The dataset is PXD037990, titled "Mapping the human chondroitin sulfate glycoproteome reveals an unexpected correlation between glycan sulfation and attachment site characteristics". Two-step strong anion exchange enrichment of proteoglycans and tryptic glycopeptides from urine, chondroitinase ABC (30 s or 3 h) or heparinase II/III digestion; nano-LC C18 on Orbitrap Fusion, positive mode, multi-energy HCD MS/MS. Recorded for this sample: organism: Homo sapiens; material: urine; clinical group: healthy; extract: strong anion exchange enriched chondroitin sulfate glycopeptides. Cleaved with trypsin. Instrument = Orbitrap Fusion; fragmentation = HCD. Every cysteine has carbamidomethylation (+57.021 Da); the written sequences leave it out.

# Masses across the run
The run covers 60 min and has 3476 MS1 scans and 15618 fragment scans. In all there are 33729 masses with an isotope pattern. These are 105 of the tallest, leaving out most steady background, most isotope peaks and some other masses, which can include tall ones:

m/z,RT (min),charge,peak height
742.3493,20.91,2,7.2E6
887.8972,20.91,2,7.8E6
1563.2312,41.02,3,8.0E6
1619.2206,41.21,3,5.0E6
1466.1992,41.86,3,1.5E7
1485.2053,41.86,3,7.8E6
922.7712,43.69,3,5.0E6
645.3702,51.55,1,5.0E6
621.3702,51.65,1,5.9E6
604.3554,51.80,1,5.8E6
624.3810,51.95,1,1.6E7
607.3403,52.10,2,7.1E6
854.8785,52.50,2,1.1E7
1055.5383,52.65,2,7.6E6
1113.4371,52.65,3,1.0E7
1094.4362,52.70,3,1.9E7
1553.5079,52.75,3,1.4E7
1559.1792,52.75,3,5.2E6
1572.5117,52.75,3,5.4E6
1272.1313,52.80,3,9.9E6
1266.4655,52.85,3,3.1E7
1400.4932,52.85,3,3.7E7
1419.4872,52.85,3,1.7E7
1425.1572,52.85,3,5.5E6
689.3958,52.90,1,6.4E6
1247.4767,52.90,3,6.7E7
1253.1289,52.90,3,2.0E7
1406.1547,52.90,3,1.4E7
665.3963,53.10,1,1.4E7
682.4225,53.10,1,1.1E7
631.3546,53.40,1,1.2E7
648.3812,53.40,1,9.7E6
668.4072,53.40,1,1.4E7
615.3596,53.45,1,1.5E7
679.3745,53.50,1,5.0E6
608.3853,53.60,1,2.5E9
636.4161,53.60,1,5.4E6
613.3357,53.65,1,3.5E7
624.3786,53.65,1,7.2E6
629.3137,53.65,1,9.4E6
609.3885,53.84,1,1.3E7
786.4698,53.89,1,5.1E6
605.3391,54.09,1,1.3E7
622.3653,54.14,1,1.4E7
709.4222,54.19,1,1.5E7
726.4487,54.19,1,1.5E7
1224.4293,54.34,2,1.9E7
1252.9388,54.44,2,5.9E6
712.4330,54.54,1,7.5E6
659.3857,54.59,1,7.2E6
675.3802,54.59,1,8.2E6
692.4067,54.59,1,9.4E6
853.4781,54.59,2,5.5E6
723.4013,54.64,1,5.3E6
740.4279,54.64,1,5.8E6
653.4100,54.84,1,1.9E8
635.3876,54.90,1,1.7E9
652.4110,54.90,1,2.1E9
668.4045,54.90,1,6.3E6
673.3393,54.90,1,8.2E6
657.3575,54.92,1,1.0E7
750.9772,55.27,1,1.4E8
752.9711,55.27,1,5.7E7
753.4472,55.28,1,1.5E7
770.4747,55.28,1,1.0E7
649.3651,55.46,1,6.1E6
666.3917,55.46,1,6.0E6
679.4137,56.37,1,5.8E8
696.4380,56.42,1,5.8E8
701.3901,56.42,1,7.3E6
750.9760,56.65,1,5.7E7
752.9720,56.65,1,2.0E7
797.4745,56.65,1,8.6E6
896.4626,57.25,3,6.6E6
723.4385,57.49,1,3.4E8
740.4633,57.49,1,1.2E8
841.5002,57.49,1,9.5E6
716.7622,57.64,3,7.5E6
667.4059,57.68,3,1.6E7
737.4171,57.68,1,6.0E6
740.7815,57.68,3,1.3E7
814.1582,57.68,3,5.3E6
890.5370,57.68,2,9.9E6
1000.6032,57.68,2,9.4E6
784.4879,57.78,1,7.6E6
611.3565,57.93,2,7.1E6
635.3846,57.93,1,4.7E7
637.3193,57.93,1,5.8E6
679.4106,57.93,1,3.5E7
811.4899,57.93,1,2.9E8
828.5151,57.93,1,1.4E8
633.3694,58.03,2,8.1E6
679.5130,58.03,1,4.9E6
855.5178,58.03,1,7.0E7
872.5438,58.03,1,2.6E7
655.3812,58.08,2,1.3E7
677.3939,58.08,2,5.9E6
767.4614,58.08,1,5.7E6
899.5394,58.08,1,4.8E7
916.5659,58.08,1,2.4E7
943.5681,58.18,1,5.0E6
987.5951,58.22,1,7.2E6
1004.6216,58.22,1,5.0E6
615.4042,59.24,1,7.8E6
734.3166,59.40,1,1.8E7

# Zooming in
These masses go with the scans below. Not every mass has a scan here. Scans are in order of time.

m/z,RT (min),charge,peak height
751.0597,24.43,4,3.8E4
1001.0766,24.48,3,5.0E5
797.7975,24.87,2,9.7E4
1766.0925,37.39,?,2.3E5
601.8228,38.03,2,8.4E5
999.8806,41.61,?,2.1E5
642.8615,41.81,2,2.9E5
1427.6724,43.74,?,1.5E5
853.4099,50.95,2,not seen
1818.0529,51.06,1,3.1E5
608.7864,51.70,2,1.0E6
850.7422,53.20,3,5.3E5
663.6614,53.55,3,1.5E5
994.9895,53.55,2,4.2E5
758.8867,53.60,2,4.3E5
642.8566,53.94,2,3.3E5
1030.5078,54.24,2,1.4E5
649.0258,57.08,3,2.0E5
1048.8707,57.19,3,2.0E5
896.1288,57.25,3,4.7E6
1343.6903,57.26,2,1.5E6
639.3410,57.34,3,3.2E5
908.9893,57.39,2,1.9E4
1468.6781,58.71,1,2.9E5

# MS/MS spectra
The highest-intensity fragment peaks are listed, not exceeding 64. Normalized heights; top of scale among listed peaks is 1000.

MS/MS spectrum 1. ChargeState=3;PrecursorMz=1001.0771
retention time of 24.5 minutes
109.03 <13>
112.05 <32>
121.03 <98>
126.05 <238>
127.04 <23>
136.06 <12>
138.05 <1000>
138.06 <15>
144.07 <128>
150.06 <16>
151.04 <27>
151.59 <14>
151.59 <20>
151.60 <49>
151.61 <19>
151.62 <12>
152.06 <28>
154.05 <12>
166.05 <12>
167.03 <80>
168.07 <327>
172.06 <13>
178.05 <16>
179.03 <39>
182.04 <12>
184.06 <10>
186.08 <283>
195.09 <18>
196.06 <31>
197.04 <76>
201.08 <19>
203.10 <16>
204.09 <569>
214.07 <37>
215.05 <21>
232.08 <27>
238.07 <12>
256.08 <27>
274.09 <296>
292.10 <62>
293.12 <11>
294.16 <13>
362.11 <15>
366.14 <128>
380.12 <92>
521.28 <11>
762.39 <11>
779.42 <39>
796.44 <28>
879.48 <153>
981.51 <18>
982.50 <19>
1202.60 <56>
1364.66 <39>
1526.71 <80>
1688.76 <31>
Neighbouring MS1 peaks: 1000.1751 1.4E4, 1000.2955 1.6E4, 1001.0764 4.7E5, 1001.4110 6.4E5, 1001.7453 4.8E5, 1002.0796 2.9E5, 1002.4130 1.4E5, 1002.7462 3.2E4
Proposed peptides: {"GHVN[+2204.7724]ITR": "90%"}
Annotated peaks: b2 (195.09); b3 (294.16); b5 (521.28); ox HexNAc fragment (138.05); ox HexNAc fragment (144.07); ox HexNAc-2H2O (168.07); ox HexNAc-H2O (186.08); ox HexNAc (204.09); ox NeuAc-H2O (274.09); ox NeuAc (292.10); ox HexHexNAc (366.14); Y0 (796.44); Y2 (1202.60); Y3 (1364.66); Y4 (1526.71); Y5 (1688.76)

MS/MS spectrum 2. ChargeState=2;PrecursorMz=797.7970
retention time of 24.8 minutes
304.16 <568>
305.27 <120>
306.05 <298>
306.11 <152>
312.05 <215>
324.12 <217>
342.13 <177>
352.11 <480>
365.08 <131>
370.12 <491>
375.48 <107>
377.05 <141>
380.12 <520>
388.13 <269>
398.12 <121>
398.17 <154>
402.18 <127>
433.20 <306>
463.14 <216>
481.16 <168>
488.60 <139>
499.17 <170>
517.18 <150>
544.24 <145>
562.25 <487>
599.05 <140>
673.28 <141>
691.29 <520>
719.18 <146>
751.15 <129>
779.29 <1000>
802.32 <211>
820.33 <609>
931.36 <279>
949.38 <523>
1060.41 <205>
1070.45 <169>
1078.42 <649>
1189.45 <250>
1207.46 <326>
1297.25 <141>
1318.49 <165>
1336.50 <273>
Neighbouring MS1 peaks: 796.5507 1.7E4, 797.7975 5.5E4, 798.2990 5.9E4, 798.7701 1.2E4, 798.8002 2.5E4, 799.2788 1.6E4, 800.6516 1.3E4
Proposed peptides: {"EEEEEEEEEEER": "99%"}
Annotated peaks: y2 (304.16); y3 (433.20); y4 (562.25); y5 (691.29); y6 (820.33); y7 (949.38); y8 (1078.42); y9 (1207.46); y10 (1336.50); b3 (388.13); b4 (517.18); y4-H2O (544.24); y5-H2O (673.28); y6-H2O (802.32); y7-H2O (931.36); y8-H2O (1060.41); y9-H2O (1189.45); y10-H2O (1318.49); b3-H2O (370.12); b4-H2O (499.17)

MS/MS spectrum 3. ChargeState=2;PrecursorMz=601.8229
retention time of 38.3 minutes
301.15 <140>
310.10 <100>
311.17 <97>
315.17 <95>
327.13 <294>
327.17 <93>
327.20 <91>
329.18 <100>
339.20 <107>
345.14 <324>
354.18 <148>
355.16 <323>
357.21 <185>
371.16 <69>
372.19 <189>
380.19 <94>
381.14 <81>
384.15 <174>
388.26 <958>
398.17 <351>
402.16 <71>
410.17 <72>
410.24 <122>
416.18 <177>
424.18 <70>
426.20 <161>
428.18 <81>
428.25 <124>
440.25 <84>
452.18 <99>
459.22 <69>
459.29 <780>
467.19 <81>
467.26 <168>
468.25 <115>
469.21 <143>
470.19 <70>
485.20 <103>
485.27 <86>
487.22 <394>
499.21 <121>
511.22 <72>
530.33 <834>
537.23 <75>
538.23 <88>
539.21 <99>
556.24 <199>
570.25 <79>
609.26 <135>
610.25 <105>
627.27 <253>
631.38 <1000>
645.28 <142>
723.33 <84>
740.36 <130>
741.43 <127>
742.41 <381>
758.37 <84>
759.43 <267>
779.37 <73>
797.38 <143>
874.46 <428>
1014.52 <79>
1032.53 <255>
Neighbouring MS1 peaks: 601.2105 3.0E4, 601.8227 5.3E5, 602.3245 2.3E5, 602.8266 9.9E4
Proposed peptides: {"GLGTDQTAALAGK": "99%"}
Annotated peaks: y4 (388.26); y5 (459.29); y6 (530.33); y7 (631.38); y8 (759.43); y9 (874.46); y11 (1032.53); b4 (329.18); y8-H2O (741.43); y8-NH3 (742.41); y11-H2O (1014.52); b4-H2O (311.17); b5-H2O (426.20); b9-H2O (797.38); int. QTA (301.15); int. TDQ-H2O (327.13); int. AALA (327.20); int. TDQ (345.14); int. TAAL (357.21); int. QTAA (372.19); int. GTDQ (402.16); int. DQTA (416.18)

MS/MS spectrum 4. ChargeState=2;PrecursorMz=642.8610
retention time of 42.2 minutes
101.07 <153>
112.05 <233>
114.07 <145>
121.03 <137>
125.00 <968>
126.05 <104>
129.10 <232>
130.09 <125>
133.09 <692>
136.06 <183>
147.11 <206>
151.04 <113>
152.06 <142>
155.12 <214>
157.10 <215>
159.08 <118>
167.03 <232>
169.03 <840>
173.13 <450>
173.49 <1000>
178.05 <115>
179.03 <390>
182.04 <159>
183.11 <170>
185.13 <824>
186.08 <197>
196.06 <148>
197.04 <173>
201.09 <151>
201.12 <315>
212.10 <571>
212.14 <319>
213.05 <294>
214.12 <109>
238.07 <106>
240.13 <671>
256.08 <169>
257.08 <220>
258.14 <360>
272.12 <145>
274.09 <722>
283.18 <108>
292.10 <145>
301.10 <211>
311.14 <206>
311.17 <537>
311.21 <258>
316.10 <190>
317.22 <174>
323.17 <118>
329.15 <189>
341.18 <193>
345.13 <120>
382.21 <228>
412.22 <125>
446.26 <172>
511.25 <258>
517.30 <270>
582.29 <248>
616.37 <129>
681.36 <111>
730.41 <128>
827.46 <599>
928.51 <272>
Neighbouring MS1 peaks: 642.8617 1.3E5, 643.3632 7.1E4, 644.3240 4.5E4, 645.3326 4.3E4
Proposed peptides: {"VGTVTPNVAEAVK": "99%"}
Annotated peaks: y1 (147.11); y3 (317.22); y4 (446.26); y5 (517.30); y6 (616.37); y7 (730.41); y8 (827.46); y9 (928.51); b2 (157.10); b3 (258.14); y1-NH3 (130.09); b3-H2O (240.13); a2 (129.10)

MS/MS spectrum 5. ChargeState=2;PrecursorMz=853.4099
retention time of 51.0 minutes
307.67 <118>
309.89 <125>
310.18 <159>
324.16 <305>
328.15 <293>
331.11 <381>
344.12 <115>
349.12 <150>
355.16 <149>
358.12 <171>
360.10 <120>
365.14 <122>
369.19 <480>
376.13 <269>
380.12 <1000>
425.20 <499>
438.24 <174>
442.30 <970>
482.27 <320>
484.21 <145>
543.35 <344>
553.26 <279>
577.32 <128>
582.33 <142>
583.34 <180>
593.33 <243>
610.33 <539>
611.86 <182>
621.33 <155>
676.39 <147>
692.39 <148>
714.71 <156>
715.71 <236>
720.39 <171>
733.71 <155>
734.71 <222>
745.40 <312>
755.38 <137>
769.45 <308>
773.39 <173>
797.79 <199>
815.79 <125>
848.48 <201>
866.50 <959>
Proposed peptides: {"STCQSFEPPETPVVK": "80%", "anything else": "20%"}
Annotated peaks: y4 (442.30); y5 (543.35); y7 (769.45); y8 (866.50); b3 (349.12); y8-H2O (848.48); b3-H2O (331.11); int. EPP (324.16); int. PET (328.15); int. CQS-H2O (358.12); int. CQS (376.13); int. PPET (425.20)

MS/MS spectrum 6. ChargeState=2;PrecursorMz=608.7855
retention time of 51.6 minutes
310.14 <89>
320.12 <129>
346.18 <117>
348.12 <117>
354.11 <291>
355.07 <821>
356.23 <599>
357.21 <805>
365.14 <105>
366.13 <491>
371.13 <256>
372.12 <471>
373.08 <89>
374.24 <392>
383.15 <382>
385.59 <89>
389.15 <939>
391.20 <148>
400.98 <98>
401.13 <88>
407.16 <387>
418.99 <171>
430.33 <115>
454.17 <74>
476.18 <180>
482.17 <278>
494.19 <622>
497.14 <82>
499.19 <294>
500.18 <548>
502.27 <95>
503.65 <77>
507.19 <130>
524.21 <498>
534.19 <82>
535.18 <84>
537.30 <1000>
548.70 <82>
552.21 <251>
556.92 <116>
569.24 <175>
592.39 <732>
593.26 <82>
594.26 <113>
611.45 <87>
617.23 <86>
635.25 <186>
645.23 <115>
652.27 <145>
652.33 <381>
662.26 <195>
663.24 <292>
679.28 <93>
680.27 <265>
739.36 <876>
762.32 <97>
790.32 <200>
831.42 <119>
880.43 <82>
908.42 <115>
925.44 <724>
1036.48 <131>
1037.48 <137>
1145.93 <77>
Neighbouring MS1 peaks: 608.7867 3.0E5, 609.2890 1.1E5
Proposed peptides: {"YQWSDYQVK": "95%"}
Annotated peaks: y3 (374.24); y4 (537.30); y5 (652.33); y6 (739.36); y7 (925.44); b5 (680.27); y3-H2O (356.23); y3-NH3 (357.21); y7-NH3 (908.42); y8-NH3 (1036.48); b5-H2O (662.26); b5-NH3 (663.24); a5 (652.27); int. SDY-H2O (348.12); int. SDY (366.13); int. WSD-H2O (371.13); int. WSD (389.15); int. YQV (391.20); int. DYQ (407.16); int. SDYQ (494.19); int. WSDY (552.21); y8-NH3 iso1 (1037.48)

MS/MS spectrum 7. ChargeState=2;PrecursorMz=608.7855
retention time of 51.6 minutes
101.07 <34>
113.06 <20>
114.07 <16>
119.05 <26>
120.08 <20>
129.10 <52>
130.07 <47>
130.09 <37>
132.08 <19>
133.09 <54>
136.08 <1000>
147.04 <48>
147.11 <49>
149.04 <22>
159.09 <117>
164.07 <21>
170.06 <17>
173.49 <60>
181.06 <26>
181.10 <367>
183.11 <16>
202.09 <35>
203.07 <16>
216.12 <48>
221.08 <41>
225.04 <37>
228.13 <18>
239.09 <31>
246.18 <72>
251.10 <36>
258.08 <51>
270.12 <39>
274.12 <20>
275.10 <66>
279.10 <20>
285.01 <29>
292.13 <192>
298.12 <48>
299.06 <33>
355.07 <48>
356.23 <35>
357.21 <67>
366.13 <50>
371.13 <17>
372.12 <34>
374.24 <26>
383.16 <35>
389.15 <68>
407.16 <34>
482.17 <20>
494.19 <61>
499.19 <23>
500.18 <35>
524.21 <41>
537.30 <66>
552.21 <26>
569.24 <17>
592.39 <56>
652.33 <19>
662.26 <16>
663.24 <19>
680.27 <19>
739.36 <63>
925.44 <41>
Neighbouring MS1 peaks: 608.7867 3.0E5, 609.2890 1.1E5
The same precursor as scan 6 and at about the same time. The peaks in common include that scan's b5, y3, y4, y5, y6 and y7.
Proposed peptides: {"YQWSDYQVK": "99%"}
Annotated peaks: y1 (147.11); y2 (246.18); y3 (374.24); y4 (537.30); y5 (652.33); y6 (739.36); y7 (925.44); b2 (292.13); b5 (680.27); y1-H2O (129.10); y1-NH3 (130.09); y3-H2O (356.23); y3-NH3 (357.21); b2-H2O (274.12); b2-NH3 (275.10); b5-H2O (662.26); b5-NH3 (663.24); int. SD (203.07); int. QV (228.13); int. DY-CO (251.10); int. DY (279.10); int. SDY (366.13); int. WSD-H2O (371.13); int. WSD (389.15); int. DYQ (407.16); int. SDYQ (494.19); int. WSDY (552.21); Q immonium (101.07); Y immonium (136.08); W immonium (159.09)

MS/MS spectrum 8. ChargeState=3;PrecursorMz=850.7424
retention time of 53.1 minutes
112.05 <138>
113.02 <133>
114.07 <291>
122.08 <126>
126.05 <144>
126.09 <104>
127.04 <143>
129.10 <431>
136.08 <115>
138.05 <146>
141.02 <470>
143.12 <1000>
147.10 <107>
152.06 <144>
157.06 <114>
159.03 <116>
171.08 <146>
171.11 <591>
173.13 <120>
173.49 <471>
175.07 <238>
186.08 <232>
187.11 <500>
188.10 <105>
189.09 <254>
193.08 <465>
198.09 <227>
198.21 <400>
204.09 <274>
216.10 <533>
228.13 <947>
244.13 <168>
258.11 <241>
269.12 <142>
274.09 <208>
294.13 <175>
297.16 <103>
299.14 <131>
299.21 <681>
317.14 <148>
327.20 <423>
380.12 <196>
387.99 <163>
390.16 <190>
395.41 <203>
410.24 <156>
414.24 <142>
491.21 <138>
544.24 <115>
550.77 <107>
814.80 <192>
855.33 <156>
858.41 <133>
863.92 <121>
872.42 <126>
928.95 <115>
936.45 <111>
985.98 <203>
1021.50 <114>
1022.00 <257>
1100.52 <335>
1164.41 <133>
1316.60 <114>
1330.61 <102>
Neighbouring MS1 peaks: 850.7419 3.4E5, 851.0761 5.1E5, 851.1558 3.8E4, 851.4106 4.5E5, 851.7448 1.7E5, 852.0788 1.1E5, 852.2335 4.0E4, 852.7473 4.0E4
Proposed peptides: {"AVGVSLNNDLENREMTLNATNTSS": "90%"}
Annotated peaks: y2 (193.08); y3 (294.13); b2 (171.11); b3 (228.13); b4 (327.20); b5 (414.24); b16++ (872.42); b18++ (985.98); b19++ (1021.50); y2-H2O (175.07); y4-H2O (390.16); y5-H2O (491.21); a2 (143.12); a4 (299.21); int. GVS (244.13); int. TNT-H2O (299.14); int. TNT (317.14); b19++ iso1 (1022.00)

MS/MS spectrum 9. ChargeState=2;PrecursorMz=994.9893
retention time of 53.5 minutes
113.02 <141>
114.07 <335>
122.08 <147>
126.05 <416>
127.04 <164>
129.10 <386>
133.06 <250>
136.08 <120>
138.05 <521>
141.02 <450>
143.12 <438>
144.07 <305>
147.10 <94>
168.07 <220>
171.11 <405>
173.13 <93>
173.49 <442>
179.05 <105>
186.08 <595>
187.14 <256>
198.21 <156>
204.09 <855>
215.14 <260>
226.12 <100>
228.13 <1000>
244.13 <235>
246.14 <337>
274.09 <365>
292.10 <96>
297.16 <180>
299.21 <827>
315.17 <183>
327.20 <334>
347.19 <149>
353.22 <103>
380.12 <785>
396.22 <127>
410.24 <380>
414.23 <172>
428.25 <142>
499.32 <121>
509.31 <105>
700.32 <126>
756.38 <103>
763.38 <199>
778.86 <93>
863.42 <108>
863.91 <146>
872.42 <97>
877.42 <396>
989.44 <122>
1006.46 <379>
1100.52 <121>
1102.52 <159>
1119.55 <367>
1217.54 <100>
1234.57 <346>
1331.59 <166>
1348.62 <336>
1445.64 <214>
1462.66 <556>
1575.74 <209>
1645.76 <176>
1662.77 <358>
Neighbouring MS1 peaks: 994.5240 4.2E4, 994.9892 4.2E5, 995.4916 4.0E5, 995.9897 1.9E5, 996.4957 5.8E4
Relative to scan 8, this peptide measures about 561.24 Da lighter. Recurring here: that scan's b2, b3, b4, b5 and b16++.
Proposed peptides: {"AVGVSLNNDLENREMTLN": "99%"}
Annotated peaks: y1 (133.06); y2 (246.14); y3 (347.19); y6 (763.38); y7 (877.42); y8 (1006.46); y9 (1119.55); y10 (1234.57); y11 (1348.62); y12 (1462.66); y13 (1575.74); y14 (1662.77); b2 (171.11); b3 (228.13); b4 (327.20); b5 (414.23); b14++ (756.38); b16++ (872.42); y8-NH3 (989.44); y9-NH3 (1102.52); y10-NH3 (1217.54); y11-NH3 (1331.59); y12-NH3 (1445.64); y14-NH3 (1645.76); b5-H2O (396.22); b6-H2O (509.31); b16-H2O++ (863.42); b16-NH3++ (863.91); a2 (143.12); a4 (299.21); int. TL-CO (187.14); int. TL (215.14); int. GVS-H2O (226.12); int. GVS (244.13); int. SLN-H2O (297.16); int. SLN (315.17)

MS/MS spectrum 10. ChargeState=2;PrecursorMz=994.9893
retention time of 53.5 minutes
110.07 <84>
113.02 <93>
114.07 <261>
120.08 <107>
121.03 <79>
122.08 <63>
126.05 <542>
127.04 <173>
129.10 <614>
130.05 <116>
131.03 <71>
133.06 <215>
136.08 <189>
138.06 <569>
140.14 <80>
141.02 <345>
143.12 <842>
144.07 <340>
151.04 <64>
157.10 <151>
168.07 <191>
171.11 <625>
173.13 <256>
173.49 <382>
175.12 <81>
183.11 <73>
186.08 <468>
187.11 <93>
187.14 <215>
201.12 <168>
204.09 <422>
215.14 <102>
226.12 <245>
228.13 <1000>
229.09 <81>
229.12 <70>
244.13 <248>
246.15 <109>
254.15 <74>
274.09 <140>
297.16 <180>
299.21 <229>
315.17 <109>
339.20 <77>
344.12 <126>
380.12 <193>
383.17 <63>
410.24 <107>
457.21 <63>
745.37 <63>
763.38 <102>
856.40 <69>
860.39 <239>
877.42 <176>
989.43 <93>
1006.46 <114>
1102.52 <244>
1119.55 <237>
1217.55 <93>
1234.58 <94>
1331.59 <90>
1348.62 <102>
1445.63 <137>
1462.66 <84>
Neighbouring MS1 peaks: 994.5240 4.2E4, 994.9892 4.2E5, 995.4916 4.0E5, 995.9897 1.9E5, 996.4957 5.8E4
The same precursor as scan 9 and at about the same time. The peaks in common include scan 9's y2, y6, y7, y8, y9, y10, y11 and y12.
Proposed peptides: {"AVGVSLNNDLENREMTLN": "98%"}
Annotated peaks: y1 (133.06); y2 (246.15); y6 (763.38); y7 (877.42); y8 (1006.46); y9 (1119.55); y10 (1234.58); y11 (1348.62); y12 (1462.66); b2 (171.11); b3 (228.13); y2-NH3 (229.12); y6-H2O (745.37); y7-NH3 (860.39); y8-NH3 (989.43); y9-NH3 (1102.52); y10-NH3 (1217.55); y11-NH3 (1331.59); y12-NH3 (1445.63); a2 (143.12); int. GVS-H2O (226.12); int. GVS (244.13); int. SLN-H2O (297.16); int. SLN (315.17); int. NND (344.12); int. LNND (457.21)

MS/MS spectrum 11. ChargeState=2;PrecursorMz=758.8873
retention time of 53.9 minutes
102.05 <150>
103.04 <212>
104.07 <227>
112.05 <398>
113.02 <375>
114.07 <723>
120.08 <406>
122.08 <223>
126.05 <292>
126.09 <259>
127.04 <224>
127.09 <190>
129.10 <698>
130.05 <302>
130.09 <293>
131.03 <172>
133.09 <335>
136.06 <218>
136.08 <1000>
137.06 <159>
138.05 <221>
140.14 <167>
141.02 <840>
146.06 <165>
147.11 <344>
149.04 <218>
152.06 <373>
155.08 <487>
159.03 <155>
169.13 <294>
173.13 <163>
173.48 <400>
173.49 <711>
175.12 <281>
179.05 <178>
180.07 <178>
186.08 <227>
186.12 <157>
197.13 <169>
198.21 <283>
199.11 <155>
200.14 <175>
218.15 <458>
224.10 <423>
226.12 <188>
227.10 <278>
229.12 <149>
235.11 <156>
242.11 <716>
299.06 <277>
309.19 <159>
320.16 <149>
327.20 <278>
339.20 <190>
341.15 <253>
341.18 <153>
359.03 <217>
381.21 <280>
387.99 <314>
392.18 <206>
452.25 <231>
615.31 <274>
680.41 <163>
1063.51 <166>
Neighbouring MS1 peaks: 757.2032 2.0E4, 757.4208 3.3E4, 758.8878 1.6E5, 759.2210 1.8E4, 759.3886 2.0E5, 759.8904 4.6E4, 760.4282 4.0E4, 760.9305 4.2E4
Proposed peptides: {"VPGSIGYVEYAYAK": "95%"}
Annotated peaks: y1 (147.11); y2 (218.15); y3 (381.21); y4 (452.25); y5 (615.31); y9 (1063.51); b2 (197.13); b4 (341.18); y1-H2O (129.10); y1-NH3 (130.09); y2-H2O (200.14); a2 (169.13); E immonium (102.05); Y immonium (136.08)

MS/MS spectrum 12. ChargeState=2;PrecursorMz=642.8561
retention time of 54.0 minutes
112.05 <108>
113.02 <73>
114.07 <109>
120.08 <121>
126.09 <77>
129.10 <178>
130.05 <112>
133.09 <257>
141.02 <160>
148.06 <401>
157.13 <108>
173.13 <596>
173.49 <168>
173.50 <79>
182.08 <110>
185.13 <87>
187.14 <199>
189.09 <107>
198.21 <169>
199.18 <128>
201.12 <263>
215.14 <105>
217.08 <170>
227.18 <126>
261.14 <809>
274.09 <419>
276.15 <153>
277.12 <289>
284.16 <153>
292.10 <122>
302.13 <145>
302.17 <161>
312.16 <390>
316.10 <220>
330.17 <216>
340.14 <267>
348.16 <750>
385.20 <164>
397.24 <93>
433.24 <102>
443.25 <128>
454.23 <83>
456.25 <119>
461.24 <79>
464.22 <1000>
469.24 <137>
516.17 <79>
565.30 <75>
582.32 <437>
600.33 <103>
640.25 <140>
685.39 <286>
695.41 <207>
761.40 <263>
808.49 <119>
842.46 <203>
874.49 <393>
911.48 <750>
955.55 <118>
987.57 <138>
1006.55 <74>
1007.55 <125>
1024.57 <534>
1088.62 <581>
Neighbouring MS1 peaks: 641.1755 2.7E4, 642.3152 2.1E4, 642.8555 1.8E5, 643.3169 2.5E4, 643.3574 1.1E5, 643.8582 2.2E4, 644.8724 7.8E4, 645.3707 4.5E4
Proposed peptides: {"DTLIKNPEILE": "99%"}
Annotated peaks: y1 (148.06); y2 (261.14); y5 (600.33); y7 (842.46); y8 (955.55); b2 (217.08); b3 (330.17); b4 (443.25); b6 (685.39); b8 (911.48); b8++ (456.25); b9 (1024.57); y1-H2O (130.05); b3-H2O (312.16); b9-H2O (1006.55); b9-NH3 (1007.55); a2 (189.09); a3 (302.17); int. NPEI (454.23); int. KNPE (469.24)

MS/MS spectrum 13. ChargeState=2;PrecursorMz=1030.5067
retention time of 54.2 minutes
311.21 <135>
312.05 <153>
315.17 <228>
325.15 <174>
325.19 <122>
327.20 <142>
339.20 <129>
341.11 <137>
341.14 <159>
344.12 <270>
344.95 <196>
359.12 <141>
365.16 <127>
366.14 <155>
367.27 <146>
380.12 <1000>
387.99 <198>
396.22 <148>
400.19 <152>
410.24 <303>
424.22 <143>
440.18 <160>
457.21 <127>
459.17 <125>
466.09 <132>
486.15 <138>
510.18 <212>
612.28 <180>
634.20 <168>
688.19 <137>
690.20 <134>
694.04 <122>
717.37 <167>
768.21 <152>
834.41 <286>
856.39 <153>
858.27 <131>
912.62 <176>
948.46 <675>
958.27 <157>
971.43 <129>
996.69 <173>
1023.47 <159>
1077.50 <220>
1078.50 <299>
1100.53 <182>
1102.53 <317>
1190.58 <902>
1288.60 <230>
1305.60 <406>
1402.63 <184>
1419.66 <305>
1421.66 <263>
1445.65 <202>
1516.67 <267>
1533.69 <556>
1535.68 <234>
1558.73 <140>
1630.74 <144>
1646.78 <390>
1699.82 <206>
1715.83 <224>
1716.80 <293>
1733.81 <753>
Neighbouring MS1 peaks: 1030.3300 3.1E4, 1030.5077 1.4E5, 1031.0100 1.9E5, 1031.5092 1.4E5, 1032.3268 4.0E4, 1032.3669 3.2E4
Compared with scan 9, the neutral mass is about 71.03 Da heavier. Recurring here: that scan's b4. Shifted by that mass: that scan's y6 to 834.41 (y7 here), y7 to 948.46 (y8 here), y8 to 1077.50 (y9 here), y9 to 1190.58 (y10 here), y10 to 1305.60 (y11 here).
Proposed peptides: {"AVGVSLNNDLENREMTLNA": "99%"}
Annotated peaks: y7 (834.41); y8 (948.46); y9 (1077.50); y10 (1190.58); y11 (1305.60); y12 (1419.66); y13 (1533.69); y14 (1646.78); y15 (1733.81); b4 (327.20); y12-NH3 (1402.63); y13-NH3 (1516.67); y15-NH3 (1716.80); b5-H2O (396.22); int. SLN (315.17); int. NND (344.12); int. ENR (400.19); int. LNND (457.21)

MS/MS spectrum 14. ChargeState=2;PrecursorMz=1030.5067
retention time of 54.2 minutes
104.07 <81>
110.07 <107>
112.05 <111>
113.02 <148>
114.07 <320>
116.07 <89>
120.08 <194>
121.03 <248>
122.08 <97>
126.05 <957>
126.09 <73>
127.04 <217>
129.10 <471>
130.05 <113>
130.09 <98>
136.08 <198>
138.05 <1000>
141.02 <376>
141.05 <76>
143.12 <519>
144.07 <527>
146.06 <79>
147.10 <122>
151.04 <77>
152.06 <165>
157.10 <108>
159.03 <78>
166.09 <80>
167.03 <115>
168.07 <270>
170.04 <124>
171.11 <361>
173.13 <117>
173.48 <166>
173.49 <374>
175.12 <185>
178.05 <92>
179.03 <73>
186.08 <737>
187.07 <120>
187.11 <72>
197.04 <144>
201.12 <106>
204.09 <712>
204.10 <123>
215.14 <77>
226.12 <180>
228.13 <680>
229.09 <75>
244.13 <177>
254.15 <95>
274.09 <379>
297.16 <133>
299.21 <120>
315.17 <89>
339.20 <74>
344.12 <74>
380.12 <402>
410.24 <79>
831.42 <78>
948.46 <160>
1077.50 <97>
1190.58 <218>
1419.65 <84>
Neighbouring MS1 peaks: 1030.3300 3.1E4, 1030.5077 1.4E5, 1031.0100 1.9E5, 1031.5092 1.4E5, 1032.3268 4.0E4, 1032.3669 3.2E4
Same precursor as scan 13 and at about the same time. The peaks in common include scan 13's y8, y9, y10 and y12.
Proposed peptides: {"AVGVSLNNDLENREMTLNA": "85%", "anything else": "15%"}
Annotated peaks: y2 (204.10); y8 (948.46); y9 (1077.50); y10 (1190.58); y12 (1419.65); b2 (171.11); b3 (228.13); y2-NH3 (187.07); a2 (143.12)

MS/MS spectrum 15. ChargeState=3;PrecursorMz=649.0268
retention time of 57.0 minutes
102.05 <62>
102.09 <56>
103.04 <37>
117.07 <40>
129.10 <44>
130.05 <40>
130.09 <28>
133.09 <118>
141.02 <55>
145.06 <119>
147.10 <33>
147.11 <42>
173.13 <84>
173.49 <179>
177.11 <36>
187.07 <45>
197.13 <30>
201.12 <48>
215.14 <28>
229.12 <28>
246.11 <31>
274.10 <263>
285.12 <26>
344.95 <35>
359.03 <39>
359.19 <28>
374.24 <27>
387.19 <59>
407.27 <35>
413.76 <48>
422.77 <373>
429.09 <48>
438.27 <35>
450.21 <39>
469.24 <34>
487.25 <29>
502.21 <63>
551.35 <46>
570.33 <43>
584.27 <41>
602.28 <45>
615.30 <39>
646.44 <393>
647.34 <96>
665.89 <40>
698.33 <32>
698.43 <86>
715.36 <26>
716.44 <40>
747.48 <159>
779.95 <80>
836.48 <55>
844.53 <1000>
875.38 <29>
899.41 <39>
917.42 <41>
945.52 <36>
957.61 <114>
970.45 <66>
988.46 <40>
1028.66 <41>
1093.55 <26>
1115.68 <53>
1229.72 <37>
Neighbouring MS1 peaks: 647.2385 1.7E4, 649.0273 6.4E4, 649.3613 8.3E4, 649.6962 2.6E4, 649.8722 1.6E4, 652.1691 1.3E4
Proposed peptides: {"SGEIDITNSAIPPVLYKK": "99%"}
Annotated peaks: y1 (147.11); y3 (438.27); y4 (551.35); y6 (747.48); y6++ (374.24); y7 (844.53); y7++ (422.77); y8 (957.61); y9 (1028.66); y10 (1115.68); y11 (1229.72); y12++ (665.89); y14++ (779.95); y15++ (836.48); b2 (145.06); b3 (274.10); b4 (387.19); b5 (502.21); b6 (615.30); b9 (917.42); b10 (988.46); y1-H2O (129.10); y1-NH3 (130.09); b7-H2O (698.33); b9-H2O (899.41); b10-H2O (970.45); a2 (117.07); a3 (246.11); a4 (359.19); int. GE (187.07); int. PV (197.13); int. ID-CO (201.12); int. IT (215.14); int. ID (229.12); int. IPPV (407.27); int. PPVLY (570.33); int. PPVLYK (698.43); E immonium (102.05)

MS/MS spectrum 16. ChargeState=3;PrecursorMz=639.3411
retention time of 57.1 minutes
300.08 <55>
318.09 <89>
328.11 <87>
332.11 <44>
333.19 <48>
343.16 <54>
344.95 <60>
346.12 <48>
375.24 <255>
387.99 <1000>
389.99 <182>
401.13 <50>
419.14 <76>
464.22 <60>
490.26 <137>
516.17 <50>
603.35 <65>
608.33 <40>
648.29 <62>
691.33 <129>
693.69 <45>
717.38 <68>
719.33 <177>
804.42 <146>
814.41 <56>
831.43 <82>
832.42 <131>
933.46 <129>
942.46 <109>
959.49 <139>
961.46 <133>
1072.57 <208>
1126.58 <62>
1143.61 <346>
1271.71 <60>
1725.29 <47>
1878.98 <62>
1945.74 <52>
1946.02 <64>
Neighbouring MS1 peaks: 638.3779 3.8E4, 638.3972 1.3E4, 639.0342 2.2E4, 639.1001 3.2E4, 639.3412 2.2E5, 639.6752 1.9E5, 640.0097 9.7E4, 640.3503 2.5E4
Proposed peptides: {"LTDDSLKALQNNLDLSR": "99%"}
Annotated peaks: y3 (375.24); y4 (490.26); y5 (603.35); y6 (717.38); y7 (831.43); y8 (959.49); y9 (1072.57); y10 (1143.61); y11 (1271.71); y7-NH3 (814.41); y8-NH3 (942.46); y10-NH3 (1126.58); int. DDS-H2O (300.08); int. DDS (318.09); int. TDD (332.11); int. NLD (343.16); int. TDDS (419.14)

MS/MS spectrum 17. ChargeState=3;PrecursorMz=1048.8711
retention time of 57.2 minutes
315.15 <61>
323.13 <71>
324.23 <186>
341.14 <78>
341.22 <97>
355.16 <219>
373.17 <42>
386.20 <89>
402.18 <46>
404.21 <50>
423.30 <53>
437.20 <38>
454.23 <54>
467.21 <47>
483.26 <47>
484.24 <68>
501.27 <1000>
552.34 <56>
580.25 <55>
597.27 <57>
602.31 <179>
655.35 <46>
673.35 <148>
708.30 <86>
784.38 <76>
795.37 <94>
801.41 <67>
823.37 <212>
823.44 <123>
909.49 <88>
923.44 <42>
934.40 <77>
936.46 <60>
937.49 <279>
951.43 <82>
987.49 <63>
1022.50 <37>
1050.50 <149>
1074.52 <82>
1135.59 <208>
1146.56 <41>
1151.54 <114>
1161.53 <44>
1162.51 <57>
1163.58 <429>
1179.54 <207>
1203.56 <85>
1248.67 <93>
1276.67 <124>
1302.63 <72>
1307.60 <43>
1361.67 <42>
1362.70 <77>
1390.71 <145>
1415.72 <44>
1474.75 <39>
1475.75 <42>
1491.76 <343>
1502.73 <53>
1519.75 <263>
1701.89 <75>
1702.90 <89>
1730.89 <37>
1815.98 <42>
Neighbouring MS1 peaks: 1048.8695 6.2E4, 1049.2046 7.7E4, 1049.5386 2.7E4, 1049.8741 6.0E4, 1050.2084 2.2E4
Proposed peptides: {"IVQPNRDNPEINEPILVESWQATPEQK": "99%"}
Annotated peaks: y3 (404.21); y4 (501.27); y5 (602.31); y6 (673.35); y7 (801.41); y8 (987.49); y9 (1074.52); y10 (1203.56); y11 (1302.63); y12 (1415.72); b3 (341.22); b7 (823.44); b8 (937.49); b10 (1163.58); b11 (1276.67); b12 (1390.71); b13 (1519.75); y3-H2O (386.20); y4-H2O (483.26); y4-NH3 (484.24); y6-H2O (655.35); y7-NH3 (784.38); b10-NH3 (1146.56); b13-NH3 (1502.73); a8 (909.49); a10 (1135.59); a11 (1248.67); a13 (1491.76); int. WQ (315.15); int. NPE-H2O (323.13); int. PIL (324.23); int. NPE (341.14); int. PEQ (355.16); int. SWQ (402.18); int. PILV (423.30); int. NPEI (454.23); int. PILVE (552.34); int. PNRDN (597.27)

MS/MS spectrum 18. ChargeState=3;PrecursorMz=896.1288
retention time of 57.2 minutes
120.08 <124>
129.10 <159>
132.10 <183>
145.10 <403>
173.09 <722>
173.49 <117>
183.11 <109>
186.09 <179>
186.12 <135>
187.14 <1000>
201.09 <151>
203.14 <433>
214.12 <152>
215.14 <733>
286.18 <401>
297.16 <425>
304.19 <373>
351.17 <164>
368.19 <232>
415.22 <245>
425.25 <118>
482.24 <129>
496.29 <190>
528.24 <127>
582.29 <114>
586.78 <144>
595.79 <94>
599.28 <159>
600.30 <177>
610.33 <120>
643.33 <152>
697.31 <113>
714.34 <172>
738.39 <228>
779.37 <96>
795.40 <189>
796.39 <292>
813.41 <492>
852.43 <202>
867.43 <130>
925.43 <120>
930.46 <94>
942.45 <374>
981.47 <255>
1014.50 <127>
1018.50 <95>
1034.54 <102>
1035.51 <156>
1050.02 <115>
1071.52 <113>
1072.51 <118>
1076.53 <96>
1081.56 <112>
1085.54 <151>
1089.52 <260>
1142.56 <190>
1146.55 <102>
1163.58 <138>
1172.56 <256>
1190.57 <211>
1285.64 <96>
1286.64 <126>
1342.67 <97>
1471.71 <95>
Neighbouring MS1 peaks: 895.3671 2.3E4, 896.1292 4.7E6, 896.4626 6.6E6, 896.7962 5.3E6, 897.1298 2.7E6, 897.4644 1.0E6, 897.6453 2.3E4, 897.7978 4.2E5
Proposed peptides: {"TLAEGQNVEFTIENGAKGPAAANVTAL": "99%"}
Annotated peaks: y1 (132.10); y2 (203.14); y3 (304.19); b2 (215.14); b3 (286.18); b4 (415.22); b6 (600.30); b7 (714.34); b8 (813.41); b9 (942.45); b10 (1089.52); b11 (1190.57); b18++ (930.46); b20++ (1014.50); b21++ (1050.02); b22++ (1085.54); b23++ (1142.56); b6-H2O (582.29); b7-NH3 (697.31); b8-H2O (795.40); b8-NH3 (796.39); b9-NH3 (925.43); b10-H2O (1071.52); b11-H2O (1172.56); b12-H2O (1285.64); b22-H2O++ (1076.53); a2 (187.14); int. TA-CO (145.10); int. TA (173.09); int. GQ (186.09); int. KG (186.12); int. AE (201.09); int. NV (214.12); int. GPAA (297.16); F immonium (120.08); b12-H2O iso1 (1286.64)

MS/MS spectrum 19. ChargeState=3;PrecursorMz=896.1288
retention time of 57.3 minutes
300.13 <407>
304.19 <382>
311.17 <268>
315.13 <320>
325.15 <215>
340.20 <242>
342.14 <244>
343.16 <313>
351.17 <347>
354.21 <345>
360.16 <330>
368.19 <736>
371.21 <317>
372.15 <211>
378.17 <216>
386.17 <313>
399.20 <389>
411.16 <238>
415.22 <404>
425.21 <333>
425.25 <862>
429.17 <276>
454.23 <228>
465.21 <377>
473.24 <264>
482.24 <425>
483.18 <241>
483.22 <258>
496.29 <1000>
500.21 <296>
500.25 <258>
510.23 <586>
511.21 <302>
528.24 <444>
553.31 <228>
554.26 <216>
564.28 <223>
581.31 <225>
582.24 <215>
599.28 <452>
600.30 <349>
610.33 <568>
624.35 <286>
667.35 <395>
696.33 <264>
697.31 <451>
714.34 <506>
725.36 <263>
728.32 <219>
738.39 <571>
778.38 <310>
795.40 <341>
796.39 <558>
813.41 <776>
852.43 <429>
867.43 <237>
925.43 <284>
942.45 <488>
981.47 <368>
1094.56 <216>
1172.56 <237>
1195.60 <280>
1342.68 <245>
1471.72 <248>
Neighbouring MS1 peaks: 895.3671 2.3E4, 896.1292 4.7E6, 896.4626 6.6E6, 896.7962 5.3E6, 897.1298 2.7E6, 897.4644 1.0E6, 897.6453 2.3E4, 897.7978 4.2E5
The same precursor as scan 18 and at about the same time. Recurring here: that scan's b4, b6, b7, b8, b9 and y3.
Proposed peptides: {"TLAEGQNVEFTIENGAKGPAAANVTAL": "60%", "anything else": "40%"}
Annotated peaks: y3 (304.19); b4 (415.22); b6 (600.30); b7 (714.34); b8 (813.41); b9 (942.45); b5-H2O (454.23); b7-H2O (696.33); b7-NH3 (697.31); b8-H2O (795.40); b8-NH3 (796.39); b11-H2O (1172.56); int. GQN (300.13); int. PAAA (311.17); int. EGQ (315.13); int. NVE-H2O (325.15); int. NVE (343.16); int. AKGP (354.21); int. EFT-H2O (360.16); int. NGAK (371.21); int. ENGA (372.15); int. EFT (378.17); int. AEGQ (386.17); int. GQNV (399.20); int. PAAAN (425.21); int. EGQN (429.17)

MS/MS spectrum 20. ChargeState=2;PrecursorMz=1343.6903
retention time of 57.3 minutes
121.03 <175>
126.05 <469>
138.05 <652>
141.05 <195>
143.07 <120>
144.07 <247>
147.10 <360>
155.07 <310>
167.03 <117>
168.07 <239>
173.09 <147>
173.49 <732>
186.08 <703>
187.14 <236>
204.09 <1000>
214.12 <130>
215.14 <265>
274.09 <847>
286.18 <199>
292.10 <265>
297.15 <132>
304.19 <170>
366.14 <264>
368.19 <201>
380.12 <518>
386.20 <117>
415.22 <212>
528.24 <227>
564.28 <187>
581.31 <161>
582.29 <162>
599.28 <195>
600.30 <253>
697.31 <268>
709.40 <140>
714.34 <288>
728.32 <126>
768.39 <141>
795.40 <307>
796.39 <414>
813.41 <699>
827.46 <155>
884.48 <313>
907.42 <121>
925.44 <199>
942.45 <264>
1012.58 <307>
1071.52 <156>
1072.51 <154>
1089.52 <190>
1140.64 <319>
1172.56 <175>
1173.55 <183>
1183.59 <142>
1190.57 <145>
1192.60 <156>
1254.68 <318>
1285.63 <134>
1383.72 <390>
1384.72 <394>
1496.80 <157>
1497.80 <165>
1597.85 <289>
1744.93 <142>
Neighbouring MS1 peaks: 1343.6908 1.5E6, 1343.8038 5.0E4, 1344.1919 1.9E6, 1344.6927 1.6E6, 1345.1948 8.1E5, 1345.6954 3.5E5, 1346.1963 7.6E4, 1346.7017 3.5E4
The same neutral mass as scan 18, in a different charge state and at about the same time. Shared peaks include that scan's b4, b6, b7, b8, b9, b10, b11 and y3.
Proposed peptides: {"TLAEGQNVEFTIENGAKGPAAANVTAL": "99%"}
Annotated peaks: y3 (304.19); y9 (827.46); y10 (884.48); y11 (1012.58); y13 (1140.64); y14 (1254.68); y15 (1383.72); y16 (1496.80); y17 (1597.85); y18 (1744.93); b2 (215.14); b3 (286.18); b4 (415.22); b6 (600.30); b7 (714.34); b8 (813.41); b9 (942.45); b10 (1089.52); b11 (1190.57); y24-NH3++ (1192.60); b6-H2O (582.29); b7-NH3 (697.31); b8-H2O (795.40); b8-NH3 (796.39); b10-H2O (1071.52); b11-H2O (1172.56); b11-NH3 (1173.55); b12-H2O (1285.63); b24-NH3++ (1183.59); a2 (187.14); int. TA (173.09); int. NV (214.12); int. GPAA (297.15); int. ANVT (386.20); y15 iso1 (1384.72); y16 iso1 (1497.80)

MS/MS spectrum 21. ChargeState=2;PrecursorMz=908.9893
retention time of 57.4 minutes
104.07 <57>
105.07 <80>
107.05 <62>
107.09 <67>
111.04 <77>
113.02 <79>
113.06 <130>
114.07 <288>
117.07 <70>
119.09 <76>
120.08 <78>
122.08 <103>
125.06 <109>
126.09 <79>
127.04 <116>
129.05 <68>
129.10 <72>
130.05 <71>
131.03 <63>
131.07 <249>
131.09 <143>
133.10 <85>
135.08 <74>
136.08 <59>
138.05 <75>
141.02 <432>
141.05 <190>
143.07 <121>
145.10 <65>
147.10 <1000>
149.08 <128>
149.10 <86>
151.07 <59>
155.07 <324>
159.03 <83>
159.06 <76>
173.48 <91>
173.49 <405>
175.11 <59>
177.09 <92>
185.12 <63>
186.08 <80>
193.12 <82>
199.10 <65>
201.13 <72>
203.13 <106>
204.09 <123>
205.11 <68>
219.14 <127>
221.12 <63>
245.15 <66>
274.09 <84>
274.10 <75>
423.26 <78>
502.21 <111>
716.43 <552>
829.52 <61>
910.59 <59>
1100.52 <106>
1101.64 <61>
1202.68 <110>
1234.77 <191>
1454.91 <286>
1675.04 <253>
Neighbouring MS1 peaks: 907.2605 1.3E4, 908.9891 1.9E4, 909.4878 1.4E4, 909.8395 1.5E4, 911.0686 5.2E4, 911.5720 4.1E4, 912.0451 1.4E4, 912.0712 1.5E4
Compared with scan 15, the neutral mass is about 128.09 Da lighter. The peaks in common include that scan's b3 and b5. Moved by the same mass: scan 15's y4 to 423.26 (y3 here), y7 to 716.43 (y6 here), y8 to 829.52 (y7 here), y11 to 1101.64 (y10 here).
Proposed peptides: {"SGEIDITNSAIPPVLYK": "90%"}
Annotated peaks: y3 (423.26); y6 (716.43); y7 (829.52); y10 (1101.64); y11 (1202.68); b3 (274.10); b5 (502.21); y1-H2O (129.10); Y immonium (136.08)

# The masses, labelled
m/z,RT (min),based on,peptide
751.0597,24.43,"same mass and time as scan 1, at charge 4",GHVN[+2204.7724]ITR
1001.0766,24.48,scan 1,GHVN[+2204.7724]ITR
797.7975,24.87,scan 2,EEEEEEEEEEER
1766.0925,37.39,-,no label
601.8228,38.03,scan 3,GLGTDQTAALAGK
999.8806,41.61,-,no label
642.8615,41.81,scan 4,VGTVTPNVAEAVK
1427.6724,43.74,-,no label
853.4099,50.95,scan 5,STCQSFEPPETPVVK (uncertain)
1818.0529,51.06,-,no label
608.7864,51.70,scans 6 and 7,YQWSDYQVK
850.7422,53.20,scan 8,AVGVSLNNDLENREMTLNATNTSS
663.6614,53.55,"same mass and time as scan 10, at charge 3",AVGVSLNNDLENREMTLN
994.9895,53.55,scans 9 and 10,AVGVSLNNDLENREMTLN
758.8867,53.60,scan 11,VPGSIGYVEYAYAK
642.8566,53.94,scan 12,DTLIKNPEILE
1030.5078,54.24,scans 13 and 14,AVGVSLNNDLENREMTLNA
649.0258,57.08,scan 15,SGEIDITNSAIPPVLYKK
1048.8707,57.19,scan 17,IVQPNRDNPEINEPILVESWQATPEQK
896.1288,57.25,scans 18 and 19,TLAEGQNVEFTIENGAKGPAAANVTAL
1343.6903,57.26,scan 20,TLAEGQNVEFTIENGAKGPAAANVTAL
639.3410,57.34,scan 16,LTDDSLKALQNNLDLSR
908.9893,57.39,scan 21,SGEIDITNSAIPPVLYK
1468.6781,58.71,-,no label